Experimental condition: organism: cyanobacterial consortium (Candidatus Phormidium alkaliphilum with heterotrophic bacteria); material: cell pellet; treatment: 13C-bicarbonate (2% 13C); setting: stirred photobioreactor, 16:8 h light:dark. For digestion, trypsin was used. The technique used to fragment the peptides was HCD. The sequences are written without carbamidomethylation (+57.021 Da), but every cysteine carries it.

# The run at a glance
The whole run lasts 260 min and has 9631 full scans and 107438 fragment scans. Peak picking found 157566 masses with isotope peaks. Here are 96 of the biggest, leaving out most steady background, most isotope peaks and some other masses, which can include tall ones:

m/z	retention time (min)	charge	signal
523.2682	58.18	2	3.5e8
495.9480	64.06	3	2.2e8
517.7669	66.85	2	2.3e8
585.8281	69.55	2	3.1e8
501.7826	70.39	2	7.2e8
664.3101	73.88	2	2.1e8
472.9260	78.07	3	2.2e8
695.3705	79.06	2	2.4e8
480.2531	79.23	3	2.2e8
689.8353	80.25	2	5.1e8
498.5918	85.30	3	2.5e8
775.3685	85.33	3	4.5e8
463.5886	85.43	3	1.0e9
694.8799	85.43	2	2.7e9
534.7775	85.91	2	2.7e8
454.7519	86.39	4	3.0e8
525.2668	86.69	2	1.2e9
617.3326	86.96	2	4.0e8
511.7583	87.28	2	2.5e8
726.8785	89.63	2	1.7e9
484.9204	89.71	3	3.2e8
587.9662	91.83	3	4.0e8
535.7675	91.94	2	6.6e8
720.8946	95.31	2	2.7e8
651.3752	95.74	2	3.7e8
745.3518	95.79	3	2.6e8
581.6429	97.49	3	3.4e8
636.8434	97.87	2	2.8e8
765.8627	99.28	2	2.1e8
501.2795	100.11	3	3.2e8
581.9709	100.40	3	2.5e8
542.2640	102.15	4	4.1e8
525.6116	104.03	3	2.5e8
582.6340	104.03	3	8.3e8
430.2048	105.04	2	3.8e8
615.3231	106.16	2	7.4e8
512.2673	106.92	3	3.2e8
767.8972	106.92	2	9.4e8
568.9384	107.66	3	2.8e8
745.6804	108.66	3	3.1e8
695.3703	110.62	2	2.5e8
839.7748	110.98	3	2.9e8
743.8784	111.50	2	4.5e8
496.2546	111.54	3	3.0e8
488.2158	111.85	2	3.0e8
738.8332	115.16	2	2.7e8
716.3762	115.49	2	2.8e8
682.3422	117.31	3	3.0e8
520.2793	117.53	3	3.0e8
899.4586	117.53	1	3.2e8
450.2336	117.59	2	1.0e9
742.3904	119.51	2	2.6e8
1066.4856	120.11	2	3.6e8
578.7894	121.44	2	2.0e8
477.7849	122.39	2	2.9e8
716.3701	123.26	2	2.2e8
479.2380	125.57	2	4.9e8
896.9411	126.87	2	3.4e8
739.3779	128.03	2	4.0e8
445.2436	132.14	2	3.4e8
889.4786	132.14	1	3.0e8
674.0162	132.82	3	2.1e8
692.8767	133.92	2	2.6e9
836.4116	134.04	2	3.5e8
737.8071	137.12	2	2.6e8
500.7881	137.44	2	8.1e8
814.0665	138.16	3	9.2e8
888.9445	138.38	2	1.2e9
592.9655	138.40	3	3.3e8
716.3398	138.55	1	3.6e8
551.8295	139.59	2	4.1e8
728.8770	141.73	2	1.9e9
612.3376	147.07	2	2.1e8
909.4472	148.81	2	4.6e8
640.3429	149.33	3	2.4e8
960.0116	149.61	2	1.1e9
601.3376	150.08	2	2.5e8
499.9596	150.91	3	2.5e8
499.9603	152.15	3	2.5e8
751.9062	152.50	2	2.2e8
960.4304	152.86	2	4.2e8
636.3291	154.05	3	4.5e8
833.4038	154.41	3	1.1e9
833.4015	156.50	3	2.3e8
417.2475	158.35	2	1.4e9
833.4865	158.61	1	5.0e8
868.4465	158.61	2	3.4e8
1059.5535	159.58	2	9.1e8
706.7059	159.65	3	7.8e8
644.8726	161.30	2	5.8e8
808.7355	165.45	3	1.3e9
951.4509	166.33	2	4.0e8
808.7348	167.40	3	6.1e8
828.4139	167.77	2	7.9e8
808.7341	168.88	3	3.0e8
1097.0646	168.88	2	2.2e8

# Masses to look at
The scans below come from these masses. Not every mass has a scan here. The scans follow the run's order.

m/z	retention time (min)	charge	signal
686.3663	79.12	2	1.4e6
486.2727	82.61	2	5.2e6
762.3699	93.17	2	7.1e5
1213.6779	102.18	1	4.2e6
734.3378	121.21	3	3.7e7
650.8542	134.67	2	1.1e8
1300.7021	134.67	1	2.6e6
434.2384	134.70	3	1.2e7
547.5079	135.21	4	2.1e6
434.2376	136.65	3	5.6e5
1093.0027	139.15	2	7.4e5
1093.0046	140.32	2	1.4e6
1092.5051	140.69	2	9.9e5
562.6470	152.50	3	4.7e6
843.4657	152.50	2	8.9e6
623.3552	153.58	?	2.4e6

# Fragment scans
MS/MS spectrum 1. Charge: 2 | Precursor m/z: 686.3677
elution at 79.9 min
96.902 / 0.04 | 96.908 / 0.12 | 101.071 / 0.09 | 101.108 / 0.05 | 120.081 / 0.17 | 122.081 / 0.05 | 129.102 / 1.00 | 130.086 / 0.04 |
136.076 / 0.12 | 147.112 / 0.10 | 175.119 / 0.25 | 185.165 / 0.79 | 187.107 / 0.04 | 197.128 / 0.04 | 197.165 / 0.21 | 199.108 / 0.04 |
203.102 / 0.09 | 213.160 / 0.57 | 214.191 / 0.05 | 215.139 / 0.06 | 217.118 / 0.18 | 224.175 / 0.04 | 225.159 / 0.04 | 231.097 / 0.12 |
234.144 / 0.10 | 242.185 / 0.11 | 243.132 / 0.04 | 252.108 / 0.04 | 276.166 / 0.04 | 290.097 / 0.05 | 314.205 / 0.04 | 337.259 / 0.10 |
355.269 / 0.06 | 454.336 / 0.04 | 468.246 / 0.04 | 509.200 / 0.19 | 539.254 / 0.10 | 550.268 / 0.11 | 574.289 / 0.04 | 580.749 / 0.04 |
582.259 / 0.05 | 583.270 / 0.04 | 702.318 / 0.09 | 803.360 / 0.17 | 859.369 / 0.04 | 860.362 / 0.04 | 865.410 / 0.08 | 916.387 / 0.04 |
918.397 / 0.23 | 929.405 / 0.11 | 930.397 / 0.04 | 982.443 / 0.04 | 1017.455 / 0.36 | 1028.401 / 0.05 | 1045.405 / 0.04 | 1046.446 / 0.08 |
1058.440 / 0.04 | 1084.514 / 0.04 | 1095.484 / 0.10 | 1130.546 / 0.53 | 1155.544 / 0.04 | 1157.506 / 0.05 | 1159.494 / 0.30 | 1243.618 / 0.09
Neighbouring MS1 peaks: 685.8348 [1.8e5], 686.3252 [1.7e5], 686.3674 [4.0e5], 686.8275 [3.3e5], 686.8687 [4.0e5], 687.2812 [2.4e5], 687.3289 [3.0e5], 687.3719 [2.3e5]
Rank 1: KIIVDTYGGYSR
Posterior probability: 99%
Ions assigned: 175.119 y1 | 539.254 y5 | 702.318 y6 | 803.360 y7 | 918.397 y8 | 1017.455 y9 | 1130.546 y10 | 1243.618 y11 | 242.185 b2 | 355.269 b3 | 454.336 b4 | 224.175 b2-18 | 225.159 b2-17 | 337.259 b3-18 | 101.108 a1 | 214.191 a2 | 136.076 Imm-Y

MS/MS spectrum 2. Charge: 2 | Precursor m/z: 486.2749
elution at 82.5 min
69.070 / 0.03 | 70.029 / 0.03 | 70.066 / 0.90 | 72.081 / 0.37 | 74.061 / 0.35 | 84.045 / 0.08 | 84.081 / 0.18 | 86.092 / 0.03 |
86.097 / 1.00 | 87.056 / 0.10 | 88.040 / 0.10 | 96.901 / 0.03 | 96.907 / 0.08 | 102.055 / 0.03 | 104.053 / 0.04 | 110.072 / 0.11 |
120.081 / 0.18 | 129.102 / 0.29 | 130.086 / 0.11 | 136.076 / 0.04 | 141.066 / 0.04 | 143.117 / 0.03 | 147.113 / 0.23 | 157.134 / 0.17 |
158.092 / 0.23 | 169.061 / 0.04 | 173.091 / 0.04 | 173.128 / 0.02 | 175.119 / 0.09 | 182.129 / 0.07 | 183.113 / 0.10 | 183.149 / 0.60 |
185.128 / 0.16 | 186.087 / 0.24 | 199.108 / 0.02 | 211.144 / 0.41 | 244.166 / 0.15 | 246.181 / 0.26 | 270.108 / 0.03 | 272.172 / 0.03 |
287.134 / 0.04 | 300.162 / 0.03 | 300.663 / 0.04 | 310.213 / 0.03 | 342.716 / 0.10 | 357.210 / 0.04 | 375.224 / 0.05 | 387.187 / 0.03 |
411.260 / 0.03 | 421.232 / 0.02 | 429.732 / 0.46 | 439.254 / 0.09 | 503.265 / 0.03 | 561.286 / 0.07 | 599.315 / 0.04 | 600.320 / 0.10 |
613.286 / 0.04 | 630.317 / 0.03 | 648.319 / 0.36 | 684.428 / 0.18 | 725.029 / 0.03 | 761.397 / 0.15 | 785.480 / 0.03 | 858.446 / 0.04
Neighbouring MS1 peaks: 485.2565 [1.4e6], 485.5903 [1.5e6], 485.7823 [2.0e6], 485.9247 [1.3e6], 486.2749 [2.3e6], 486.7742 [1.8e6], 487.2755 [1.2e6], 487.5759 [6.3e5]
Rank 1: IPLSADEVK
Posterior probability: 99%
Ions assigned: 147.113 y1 | 246.181 y2 | 375.224 y3 | 561.286 y5 | 648.319 y6 | 761.397 y7 | 429.732 y8^2 | 211.144 b2 | 411.260 b4 | 129.102 y1-18 | 130.086 y1-17 | 357.210 y3-18 | 183.149 a2 | 387.187 internal LSAD | 613.286 internal PLSADE | 70.066 Imm-P | 72.081 Imm-V | 84.045 Imm-E-18 | 84.081 Imm-K-17 | 86.097 Imm-L/I | 88.040 Imm-D | 102.055 Imm-E

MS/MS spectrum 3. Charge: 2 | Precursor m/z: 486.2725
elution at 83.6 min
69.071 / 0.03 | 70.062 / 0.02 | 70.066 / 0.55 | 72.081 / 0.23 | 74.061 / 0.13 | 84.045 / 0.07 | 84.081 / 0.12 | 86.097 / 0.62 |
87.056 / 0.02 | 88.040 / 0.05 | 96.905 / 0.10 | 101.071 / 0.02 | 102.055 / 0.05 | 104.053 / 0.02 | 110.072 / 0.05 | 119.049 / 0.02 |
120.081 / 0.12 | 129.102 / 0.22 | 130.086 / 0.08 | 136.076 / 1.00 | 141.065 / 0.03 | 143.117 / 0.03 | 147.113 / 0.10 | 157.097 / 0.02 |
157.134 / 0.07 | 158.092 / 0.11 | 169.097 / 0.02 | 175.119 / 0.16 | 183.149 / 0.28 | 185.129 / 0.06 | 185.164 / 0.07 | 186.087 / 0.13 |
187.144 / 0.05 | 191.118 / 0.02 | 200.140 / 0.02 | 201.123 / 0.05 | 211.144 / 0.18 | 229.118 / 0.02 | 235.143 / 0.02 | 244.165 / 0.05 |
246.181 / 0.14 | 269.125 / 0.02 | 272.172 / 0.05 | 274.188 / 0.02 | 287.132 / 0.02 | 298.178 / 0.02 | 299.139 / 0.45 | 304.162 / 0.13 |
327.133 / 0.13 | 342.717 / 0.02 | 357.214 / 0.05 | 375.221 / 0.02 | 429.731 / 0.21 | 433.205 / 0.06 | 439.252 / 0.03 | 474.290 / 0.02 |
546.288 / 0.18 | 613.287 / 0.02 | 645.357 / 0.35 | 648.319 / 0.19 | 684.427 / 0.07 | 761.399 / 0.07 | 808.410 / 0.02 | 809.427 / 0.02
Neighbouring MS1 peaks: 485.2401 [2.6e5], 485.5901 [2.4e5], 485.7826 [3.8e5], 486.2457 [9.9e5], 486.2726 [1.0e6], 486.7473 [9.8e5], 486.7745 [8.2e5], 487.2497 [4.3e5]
Same precursor as scan 2. Recurring here: that scan's b2, y1, y2, y3, y6, y7 and y8^2.
Rank 1: IPLSADEVK
Posterior probability: 99%
Ions assigned: 147.113 y1 | 246.181 y2 | 375.221 y3 | 648.319 y6 | 761.399 y7 | 429.731 y8^2 | 211.144 b2 | 129.102 y1-18 | 130.086 y1-17 | 357.214 y3-18 | 183.149 a2 | 298.178 internal PLS | 70.066 Imm-P | 72.081 Imm-V | 84.045 Imm-E-18 | 84.081 Imm-K-17 | 86.097 Imm-L/I | 88.040 Imm-D | 102.055 Imm-E

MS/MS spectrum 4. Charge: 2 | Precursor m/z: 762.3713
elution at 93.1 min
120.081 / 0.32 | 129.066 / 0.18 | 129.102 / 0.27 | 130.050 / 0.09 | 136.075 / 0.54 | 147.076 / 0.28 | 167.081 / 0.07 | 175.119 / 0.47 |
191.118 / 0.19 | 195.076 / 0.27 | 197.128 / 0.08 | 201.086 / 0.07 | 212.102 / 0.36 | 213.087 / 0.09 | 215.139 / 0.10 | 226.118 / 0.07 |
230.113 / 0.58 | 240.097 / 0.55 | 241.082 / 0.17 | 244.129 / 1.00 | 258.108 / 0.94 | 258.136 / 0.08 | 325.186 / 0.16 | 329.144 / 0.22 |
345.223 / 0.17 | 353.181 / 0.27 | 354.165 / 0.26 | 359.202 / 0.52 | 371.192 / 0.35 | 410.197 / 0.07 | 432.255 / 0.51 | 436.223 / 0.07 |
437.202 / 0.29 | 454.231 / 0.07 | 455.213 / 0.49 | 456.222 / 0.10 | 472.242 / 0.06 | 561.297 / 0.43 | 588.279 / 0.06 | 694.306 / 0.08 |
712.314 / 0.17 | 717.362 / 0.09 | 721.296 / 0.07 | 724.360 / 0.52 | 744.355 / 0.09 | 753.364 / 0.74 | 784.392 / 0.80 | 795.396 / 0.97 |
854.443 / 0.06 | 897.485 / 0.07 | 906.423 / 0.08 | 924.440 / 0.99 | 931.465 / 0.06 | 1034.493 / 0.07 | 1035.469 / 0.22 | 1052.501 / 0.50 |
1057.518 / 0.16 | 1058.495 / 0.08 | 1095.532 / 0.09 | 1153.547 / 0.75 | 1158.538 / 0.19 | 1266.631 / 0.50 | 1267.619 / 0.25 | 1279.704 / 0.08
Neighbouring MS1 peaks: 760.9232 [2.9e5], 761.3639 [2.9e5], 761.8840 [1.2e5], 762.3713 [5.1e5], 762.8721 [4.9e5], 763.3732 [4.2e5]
Rank 1: QELTQEAYESAVR
Posterior probability: 99%
Ions assigned: 175.119 y1 | 345.223 y3 | 432.255 y4 | 561.297 y5 | 724.360 y6 | 795.396 y7 | 924.440 y8 | 1052.501 y9 | 1153.547 y10 | 1266.631 y11 | 258.108 b2 | 371.192 b3 | 472.242 b4 | 906.423 y8-18 | 1034.493 y9-18 | 1035.469 y9-17 | 240.097 b2-18 | 241.082 b2-17 | 353.181 b3-18 | 354.165 b3-17 | 454.231 b4-18 | 455.213 b4-17 | 712.314 b6-17 | 230.113 a2 | 753.364 parent-18^2 | 197.128 internal LT-18 | 201.086 internal EA | 215.139 internal LT | 329.144 internal QEA | 136.075 Imm-Y

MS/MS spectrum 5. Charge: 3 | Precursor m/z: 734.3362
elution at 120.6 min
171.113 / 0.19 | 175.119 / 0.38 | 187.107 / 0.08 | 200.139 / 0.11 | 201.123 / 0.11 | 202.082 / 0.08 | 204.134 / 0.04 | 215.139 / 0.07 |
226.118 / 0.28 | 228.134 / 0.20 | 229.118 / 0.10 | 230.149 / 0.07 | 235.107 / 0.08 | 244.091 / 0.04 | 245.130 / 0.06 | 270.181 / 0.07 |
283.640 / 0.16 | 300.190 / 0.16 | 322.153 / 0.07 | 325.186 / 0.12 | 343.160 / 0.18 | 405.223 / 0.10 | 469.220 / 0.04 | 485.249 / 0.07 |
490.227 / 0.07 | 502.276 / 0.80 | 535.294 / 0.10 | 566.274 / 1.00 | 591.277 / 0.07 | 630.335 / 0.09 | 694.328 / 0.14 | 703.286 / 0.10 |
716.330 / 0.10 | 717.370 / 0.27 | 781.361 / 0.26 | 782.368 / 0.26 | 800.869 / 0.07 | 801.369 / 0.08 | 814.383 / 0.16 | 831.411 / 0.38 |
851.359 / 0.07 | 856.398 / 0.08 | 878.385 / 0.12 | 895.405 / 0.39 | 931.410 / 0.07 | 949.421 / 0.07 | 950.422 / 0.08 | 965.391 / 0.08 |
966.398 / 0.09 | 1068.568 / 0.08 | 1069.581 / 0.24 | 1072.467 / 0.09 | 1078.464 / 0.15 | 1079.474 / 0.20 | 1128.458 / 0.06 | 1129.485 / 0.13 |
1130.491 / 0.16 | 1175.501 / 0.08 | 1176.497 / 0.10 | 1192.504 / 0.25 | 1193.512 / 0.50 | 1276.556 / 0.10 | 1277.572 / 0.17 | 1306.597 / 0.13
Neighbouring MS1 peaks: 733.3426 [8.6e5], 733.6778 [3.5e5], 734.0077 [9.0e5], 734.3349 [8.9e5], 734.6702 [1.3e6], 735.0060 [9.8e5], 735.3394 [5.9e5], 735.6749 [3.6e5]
Rank 1: GGLDFTKDDENINSQPFM(+15.99)R with an M+1 precursor
Posterior probability: 90%
Ions assigned: 175.119 y1 | 322.153 y2 | 469.220 y3 | 566.274 y4 | 283.640 y4^2 | 694.328 y5 | 781.361 y6 | 895.405 y7 | 228.134 b3 | 343.160 b4 | 490.227 b5 | 591.277 b6 | 949.421 b9 | 1078.464 b10 | 1192.504 b11 | 405.223 y3-64 | 502.276 y4-64 | 630.335 y5-64 | 831.411 y7-64 | 878.385 y7-17 | 931.410 b9-18 | 200.139 a3 | 782.368 y6 M+1 | 950.422 b9 M+1 | 1079.474 b10 M+1 | 1193.512 b11 M+1

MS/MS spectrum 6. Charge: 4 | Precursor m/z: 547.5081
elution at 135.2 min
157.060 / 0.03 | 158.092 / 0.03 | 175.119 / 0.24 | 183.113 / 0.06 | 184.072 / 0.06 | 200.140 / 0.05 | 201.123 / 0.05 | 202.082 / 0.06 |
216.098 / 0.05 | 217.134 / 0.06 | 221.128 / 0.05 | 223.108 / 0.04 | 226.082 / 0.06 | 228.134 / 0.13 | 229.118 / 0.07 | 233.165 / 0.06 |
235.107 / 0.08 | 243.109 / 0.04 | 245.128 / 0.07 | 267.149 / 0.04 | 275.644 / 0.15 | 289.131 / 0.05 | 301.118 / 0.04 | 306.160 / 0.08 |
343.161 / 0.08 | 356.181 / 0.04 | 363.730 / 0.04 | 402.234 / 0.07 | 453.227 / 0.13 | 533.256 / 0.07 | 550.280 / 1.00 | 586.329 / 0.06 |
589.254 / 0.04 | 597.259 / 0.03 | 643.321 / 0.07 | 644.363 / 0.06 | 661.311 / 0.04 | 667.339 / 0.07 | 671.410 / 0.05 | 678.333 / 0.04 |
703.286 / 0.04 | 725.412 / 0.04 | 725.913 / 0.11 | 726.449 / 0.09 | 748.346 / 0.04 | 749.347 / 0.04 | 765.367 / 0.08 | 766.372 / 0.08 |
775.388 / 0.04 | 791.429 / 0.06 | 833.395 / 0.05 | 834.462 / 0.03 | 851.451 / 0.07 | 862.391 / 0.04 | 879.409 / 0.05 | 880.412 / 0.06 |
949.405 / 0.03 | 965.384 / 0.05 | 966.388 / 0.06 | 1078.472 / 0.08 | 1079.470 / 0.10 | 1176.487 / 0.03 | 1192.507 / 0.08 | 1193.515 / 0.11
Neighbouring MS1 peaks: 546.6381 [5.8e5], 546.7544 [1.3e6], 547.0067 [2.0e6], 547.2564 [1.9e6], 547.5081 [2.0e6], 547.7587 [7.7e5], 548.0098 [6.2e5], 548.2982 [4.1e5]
Rank 1: GGLDFTKDDENINSQPFMR with an M+3 precursor
Posterior probability: 98%
Ions assigned: 175.119 y1 | 306.160 y2 | 453.227 y3 | 550.280 y4 | 275.644 y4^2 | 678.333 y5 | 765.367 y6 | 879.409 y7 | 228.134 b3 | 343.161 b4 | 1078.472 b10 | 1192.507 b11 | 158.092 y1-17 | 289.131 y2-17 | 533.256 y4-17 | 661.311 y5-17 | 748.346 y6-17 | 862.391 y7-17 | 200.140 a3 | 184.072 internal NS-18 | 201.123 internal LD-28 | 202.082 internal NS | 216.098 internal SQ | 217.134 internal PF-28 | 229.118 internal LD | 245.128 internal PF | 749.347 y6-17 M+1 | 766.372 y6 M+1 | 880.412 y7 M+1 | 1079.470 b10 M+1 | 1193.515 b11 M+1

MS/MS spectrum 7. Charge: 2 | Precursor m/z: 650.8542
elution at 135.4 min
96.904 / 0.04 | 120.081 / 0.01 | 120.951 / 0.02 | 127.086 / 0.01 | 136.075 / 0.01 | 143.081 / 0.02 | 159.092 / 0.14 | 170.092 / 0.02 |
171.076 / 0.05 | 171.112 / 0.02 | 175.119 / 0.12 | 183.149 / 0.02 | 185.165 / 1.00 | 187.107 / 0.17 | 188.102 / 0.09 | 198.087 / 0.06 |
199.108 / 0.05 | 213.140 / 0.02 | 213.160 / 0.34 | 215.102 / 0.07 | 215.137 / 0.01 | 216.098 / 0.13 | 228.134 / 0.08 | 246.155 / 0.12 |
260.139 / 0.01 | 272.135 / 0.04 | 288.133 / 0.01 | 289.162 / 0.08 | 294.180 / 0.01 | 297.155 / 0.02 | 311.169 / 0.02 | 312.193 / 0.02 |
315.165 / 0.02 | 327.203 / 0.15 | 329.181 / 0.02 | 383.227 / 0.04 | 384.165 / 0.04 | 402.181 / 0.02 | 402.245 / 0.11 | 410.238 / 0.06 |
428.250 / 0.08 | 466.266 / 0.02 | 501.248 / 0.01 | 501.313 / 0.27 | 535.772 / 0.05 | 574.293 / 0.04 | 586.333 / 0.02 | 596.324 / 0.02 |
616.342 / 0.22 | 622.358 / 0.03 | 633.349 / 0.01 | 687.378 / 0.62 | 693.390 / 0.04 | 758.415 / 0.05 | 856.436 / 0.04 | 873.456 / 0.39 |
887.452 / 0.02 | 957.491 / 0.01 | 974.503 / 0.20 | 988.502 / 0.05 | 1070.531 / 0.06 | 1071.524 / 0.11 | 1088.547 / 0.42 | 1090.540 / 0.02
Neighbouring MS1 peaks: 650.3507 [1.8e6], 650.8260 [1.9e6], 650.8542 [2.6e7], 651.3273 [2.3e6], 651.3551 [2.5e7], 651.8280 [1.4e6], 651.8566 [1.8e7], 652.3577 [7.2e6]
Rank 1: VINTWADVINR
Posterior probability: 99%
Ions assigned: 175.119 y1 | 289.162 y2 | 402.245 y3 | 501.313 y4 | 616.342 y5 | 687.378 y6 | 873.456 y7 | 974.503 y8 | 1088.547 y9 | 213.160 b2 | 327.203 b3 | 428.250 b4 | 272.135 y2-17 | 856.436 y7-17 | 1070.531 y9-18 | 1071.524 y9-17 | 535.772 y9-18^2 | 410.238 b4-18 | 596.324 b5-18 | 185.165 a2 | 187.107 internal DV-28 | 188.102 internal NT-28 | 198.087 internal NT-18 | 215.102 internal DV | 216.098 internal NT | 228.134 internal IN | 260.139 internal TW-28 | 288.133 internal TW | 311.169 internal INT-18 | 329.181 internal INT | 159.092 Imm-W

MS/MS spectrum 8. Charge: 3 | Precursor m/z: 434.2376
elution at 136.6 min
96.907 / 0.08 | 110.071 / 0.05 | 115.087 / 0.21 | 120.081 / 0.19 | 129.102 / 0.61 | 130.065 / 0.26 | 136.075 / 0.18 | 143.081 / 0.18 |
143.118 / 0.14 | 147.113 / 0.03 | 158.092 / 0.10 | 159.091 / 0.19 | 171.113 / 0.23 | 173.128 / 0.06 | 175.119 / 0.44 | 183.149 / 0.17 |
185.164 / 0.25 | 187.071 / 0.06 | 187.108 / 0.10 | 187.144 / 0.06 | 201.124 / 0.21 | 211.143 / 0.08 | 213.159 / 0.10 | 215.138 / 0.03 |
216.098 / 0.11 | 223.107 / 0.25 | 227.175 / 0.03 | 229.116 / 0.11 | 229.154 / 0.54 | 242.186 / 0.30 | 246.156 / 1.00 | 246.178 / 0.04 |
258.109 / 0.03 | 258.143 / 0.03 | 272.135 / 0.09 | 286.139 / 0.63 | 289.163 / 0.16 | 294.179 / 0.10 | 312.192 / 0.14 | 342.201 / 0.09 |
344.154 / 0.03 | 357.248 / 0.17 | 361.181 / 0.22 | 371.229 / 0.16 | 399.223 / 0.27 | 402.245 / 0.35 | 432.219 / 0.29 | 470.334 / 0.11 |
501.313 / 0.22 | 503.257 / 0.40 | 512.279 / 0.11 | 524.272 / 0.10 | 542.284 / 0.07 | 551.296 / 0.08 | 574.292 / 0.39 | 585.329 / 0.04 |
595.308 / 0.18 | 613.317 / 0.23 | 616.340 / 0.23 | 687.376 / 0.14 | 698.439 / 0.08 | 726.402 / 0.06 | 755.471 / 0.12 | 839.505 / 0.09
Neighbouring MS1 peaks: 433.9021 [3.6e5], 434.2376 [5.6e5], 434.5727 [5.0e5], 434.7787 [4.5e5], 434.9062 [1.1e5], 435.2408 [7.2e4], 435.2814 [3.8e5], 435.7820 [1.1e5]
Same neutral mass as scan 7, at another charge. The peaks in common include scan 7's b2, y1, y2, y3, y4, y5 and y6.
Rank 1: VINTWADVINR
Posterior probability: 99%
Ions assigned: 175.119 y1 | 289.163 y2 | 402.245 y3 | 501.313 y4 | 616.340 y5 | 687.376 y6 | 213.159 b2 | 158.092 y1-17 | 272.135 y2-17 | 185.164 a2 | 159.091 Imm-W

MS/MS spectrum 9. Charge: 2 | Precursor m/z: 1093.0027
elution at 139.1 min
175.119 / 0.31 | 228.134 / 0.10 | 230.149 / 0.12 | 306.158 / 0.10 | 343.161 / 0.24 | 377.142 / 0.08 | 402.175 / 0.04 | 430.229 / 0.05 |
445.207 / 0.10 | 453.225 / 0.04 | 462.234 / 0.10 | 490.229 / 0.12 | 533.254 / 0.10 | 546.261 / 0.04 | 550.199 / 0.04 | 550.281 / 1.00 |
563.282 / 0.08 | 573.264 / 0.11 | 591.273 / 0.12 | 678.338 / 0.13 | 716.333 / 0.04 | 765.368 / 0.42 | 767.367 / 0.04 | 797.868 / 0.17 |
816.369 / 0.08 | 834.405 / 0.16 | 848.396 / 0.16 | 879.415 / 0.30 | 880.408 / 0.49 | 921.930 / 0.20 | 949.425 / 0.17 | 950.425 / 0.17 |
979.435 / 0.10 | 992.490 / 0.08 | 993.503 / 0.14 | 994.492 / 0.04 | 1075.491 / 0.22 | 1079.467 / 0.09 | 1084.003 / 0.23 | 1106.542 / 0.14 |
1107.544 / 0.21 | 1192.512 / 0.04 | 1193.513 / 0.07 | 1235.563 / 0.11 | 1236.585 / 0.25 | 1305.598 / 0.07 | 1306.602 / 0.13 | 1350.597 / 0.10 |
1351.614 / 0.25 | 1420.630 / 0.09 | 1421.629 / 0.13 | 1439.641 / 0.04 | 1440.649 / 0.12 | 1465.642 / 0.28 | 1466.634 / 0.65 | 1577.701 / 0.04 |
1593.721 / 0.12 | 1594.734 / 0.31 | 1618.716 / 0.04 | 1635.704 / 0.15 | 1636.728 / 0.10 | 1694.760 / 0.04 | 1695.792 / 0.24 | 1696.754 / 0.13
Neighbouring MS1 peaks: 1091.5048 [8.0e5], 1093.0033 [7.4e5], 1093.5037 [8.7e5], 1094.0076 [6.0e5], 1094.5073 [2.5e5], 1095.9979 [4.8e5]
Rank 1: GGLDFTKDDENIN(+0.98)SQPFMR
Posterior probability: 85%
Other possibilities: GGLDFTKDDEN(+0.98)INSQPFMR (confidence 5%)
Ions assigned (best match): 175.119 y1 | 306.158 y2 | 453.225 y3 | 550.281 y4 | 678.338 y5 | 765.368 y6 | 880.408 y7 | 1107.544 y9 | 1236.585 y10 | 1351.614 y11 | 1466.634 y12 | 1594.734 y13 | 797.868 y13^2 | 1695.792 y14 | 848.396 y14^2 | 921.930 y15^2 | 979.435 y16^2 | 228.134 b3 | 343.161 b4 | 490.229 b5 | 591.273 b6 | 834.405 b8 | 949.425 b9 | 1192.512 b11 | 1305.598 b12 | 1420.630 b13 | 1635.704 b15 | 533.254 y4-17 | 1577.701 y13-17 | 573.264 b6-18 | 1618.716 b15-17 | 462.234 a5 | 563.282 a6 | 1084.003 parent-18^2 | 230.149 internal TK | 950.425 b9 M+1 | 1421.629 b13 M+1

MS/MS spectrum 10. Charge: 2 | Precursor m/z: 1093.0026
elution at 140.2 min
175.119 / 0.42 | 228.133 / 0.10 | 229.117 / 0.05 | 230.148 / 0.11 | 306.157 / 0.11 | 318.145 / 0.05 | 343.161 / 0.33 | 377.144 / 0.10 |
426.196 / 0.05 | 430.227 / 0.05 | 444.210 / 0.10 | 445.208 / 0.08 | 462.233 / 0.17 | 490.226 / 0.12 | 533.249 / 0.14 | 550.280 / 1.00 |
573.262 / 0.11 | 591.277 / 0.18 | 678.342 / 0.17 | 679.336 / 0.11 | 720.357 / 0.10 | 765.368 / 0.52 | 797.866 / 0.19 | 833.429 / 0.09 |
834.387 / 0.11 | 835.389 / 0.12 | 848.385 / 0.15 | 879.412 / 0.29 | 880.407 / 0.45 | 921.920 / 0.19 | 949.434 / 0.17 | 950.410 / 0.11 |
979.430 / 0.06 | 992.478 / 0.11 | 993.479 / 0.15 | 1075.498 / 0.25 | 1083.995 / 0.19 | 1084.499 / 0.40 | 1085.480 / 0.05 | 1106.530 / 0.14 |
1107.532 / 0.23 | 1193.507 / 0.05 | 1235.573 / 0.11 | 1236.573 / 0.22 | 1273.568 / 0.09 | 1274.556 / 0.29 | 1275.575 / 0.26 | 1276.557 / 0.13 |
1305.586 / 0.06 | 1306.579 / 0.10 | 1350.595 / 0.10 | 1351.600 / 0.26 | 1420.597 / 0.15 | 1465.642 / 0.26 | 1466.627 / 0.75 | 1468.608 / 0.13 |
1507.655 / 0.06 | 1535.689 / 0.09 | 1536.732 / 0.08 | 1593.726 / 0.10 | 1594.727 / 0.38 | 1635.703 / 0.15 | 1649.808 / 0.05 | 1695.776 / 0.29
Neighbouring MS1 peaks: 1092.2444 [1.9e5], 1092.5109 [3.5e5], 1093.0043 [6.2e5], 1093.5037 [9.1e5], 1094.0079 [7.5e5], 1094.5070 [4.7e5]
The same precursor as scan 9. Shared peaks include scan 9's y11, y12, y13, y13^2, y14, y14^2, y15^2 and y16^2.
Rank 1: GGLDFTKDDENIN(+0.98)SQPFMR
Posterior probability: 80%
Other possibilities: GGLDFTKDDEN(+0.98)INSQPFMR (confidence 15%)
Ions assigned (best match): 175.119 y1 | 306.157 y2 | 550.280 y4 | 678.342 y5 | 765.368 y6 | 880.407 y7 | 993.479 y8 | 1107.532 y9 | 1236.573 y10 | 1351.600 y11 | 1466.627 y12 | 1594.727 y13 | 797.866 y13^2 | 1695.776 y14 | 848.385 y14^2 | 921.920 y15^2 | 979.430 y16^2 | 228.133 b3 | 343.161 b4 | 490.226 b5 | 591.277 b6 | 834.387 b8 | 949.434 b9 | 1305.586 b12 | 1420.597 b13 | 1507.655 b14 | 1635.703 b15 | 533.249 y4-17 | 573.262 b6-18 | 462.233 a5 | 1083.995 parent-18^2 | 1084.499 parent-17^2 | 229.117 internal LD | 230.148 internal TK | 444.210 internal IN(+0.98)SQ

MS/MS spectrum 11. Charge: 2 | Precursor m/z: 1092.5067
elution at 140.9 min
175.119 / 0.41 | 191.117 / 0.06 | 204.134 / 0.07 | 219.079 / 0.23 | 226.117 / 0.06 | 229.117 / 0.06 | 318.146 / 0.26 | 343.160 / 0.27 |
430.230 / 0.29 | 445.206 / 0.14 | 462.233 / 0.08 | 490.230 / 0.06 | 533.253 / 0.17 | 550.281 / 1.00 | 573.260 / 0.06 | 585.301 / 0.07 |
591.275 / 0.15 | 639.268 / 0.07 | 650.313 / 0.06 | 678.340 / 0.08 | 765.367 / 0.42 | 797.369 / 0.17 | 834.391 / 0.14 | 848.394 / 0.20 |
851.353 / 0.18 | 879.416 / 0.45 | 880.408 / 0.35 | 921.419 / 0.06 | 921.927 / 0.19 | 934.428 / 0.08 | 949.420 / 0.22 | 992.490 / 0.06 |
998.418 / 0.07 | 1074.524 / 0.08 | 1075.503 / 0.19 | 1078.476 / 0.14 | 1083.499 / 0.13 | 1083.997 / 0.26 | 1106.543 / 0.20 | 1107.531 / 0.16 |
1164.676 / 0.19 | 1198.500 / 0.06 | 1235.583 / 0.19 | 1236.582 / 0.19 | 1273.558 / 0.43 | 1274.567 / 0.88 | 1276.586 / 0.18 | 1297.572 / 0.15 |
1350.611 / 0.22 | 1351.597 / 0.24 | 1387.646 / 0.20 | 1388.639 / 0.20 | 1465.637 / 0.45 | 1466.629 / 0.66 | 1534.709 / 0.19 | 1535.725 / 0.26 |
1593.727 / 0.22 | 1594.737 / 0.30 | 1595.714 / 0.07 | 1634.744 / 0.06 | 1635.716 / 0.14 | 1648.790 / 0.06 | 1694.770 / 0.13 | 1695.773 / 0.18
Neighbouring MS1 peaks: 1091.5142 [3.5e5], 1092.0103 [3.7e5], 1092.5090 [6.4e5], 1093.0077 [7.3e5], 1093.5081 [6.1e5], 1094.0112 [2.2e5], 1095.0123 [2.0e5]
Compared with scan 9, this peptide measures about 0.99 Da lighter. Recurring here: that scan's b5, b6, b8, b9, y1, y4, y5 and y6. Shifted by that mass: scan 9's b15 to 1634.744, y7 to 879.416, y9 to 1106.543, y10 to 1235.583, y11 to 1350.611.
Rank 1: GGLDFTKDDENINSQPFMR
Posterior probability: 99%
Ions assigned: 175.119 y1 | 550.281 y4 | 678.340 y5 | 765.367 y6 | 879.416 y7 | 992.490 y8 | 1106.543 y9 | 1235.583 y10 | 1350.611 y11 | 1465.637 y12 | 1593.727 y13 | 797.369 y13^2 | 1694.770 y14 | 921.419 y15^2 | 343.160 b4 | 490.230 b5 | 591.275 b6 | 834.391 b8 | 949.420 b9 | 1078.476 b10 | 1634.744 b15 | 533.253 y4-17 | 573.260 b6-18 | 462.233 a5 | 1083.499 parent-18^2 | 1083.997 parent-17^2 | 226.117 internal QP | 229.117 internal LD | 1236.582 y10 M+1 | 1466.629 y12 M+1 | 1594.737 y13 M+1 | 1695.773 y14 M+1

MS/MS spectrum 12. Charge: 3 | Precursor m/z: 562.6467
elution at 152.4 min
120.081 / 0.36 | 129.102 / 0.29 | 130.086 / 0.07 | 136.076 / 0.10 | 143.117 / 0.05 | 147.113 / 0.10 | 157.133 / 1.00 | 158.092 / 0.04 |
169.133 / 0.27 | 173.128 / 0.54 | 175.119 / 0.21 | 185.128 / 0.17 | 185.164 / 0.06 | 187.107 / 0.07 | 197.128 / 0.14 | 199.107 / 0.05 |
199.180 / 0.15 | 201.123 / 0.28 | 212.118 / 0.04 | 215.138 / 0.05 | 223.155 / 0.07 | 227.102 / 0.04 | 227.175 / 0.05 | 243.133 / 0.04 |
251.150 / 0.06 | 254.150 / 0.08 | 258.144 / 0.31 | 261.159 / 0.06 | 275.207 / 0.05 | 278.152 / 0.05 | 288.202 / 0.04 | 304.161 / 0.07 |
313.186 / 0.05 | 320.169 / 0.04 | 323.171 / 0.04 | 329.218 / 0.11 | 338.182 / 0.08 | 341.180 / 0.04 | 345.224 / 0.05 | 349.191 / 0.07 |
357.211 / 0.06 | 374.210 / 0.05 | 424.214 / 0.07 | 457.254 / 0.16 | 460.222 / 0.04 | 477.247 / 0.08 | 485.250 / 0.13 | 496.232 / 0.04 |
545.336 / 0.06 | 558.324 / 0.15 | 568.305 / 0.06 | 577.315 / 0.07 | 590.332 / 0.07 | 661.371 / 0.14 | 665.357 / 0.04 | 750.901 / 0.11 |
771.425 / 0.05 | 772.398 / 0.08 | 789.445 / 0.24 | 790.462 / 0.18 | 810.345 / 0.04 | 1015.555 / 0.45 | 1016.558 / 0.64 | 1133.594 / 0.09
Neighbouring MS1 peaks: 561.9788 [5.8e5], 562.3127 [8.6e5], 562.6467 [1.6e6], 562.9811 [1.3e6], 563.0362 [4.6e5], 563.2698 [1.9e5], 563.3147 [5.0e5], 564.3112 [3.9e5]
Rank 1: SLGVPVGSTVQAIQAMK
Posterior probability: 99%
Ions assigned: 147.113 y1 | 278.152 y2 | 349.191 y3 | 477.247 y4 | 590.332 y5 | 661.371 y6 | 1133.594 y11 | 665.357 y13^2 | 201.123 b2 | 258.144 b3 | 357.211 b4 | 129.102 y1-18 | 130.086 y1-17 | 460.222 y4-17 | 772.398 y7-17 | 173.128 a2 | 329.218 a4 | 254.150 internal GVP | 313.186 internal QAI | 341.180 internal PVGS

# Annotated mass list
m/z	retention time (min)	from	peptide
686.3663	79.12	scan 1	KIIVDTYGGYSR
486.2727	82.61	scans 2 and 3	IPLSADEVK
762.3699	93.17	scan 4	QELTQEAYESAVR
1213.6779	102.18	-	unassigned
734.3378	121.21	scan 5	GGLDFTKDDENINSQPFM(+15.99)R with an M+1 precursor
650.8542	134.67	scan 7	VINTWADVINR
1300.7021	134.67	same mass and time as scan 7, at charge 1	VINTWADVINR
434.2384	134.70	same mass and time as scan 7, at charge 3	VINTWADVINR
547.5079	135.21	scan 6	GGLDFTKDDENINSQPFMR with an M+3 precursor
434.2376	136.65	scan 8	VINTWADVINR
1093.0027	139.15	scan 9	GGLDFTKDDENIN(+0.98)SQPFMR (site uncertain)
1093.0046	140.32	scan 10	GGLDFTKDDENIN(+0.98)SQPFMR (site uncertain)
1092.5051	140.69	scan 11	GGLDFTKDDENINSQPFMR
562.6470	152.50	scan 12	SLGVPVGSTVQAIQAMK
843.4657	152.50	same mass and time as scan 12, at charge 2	SLGVPVGSTVQAIQAMK
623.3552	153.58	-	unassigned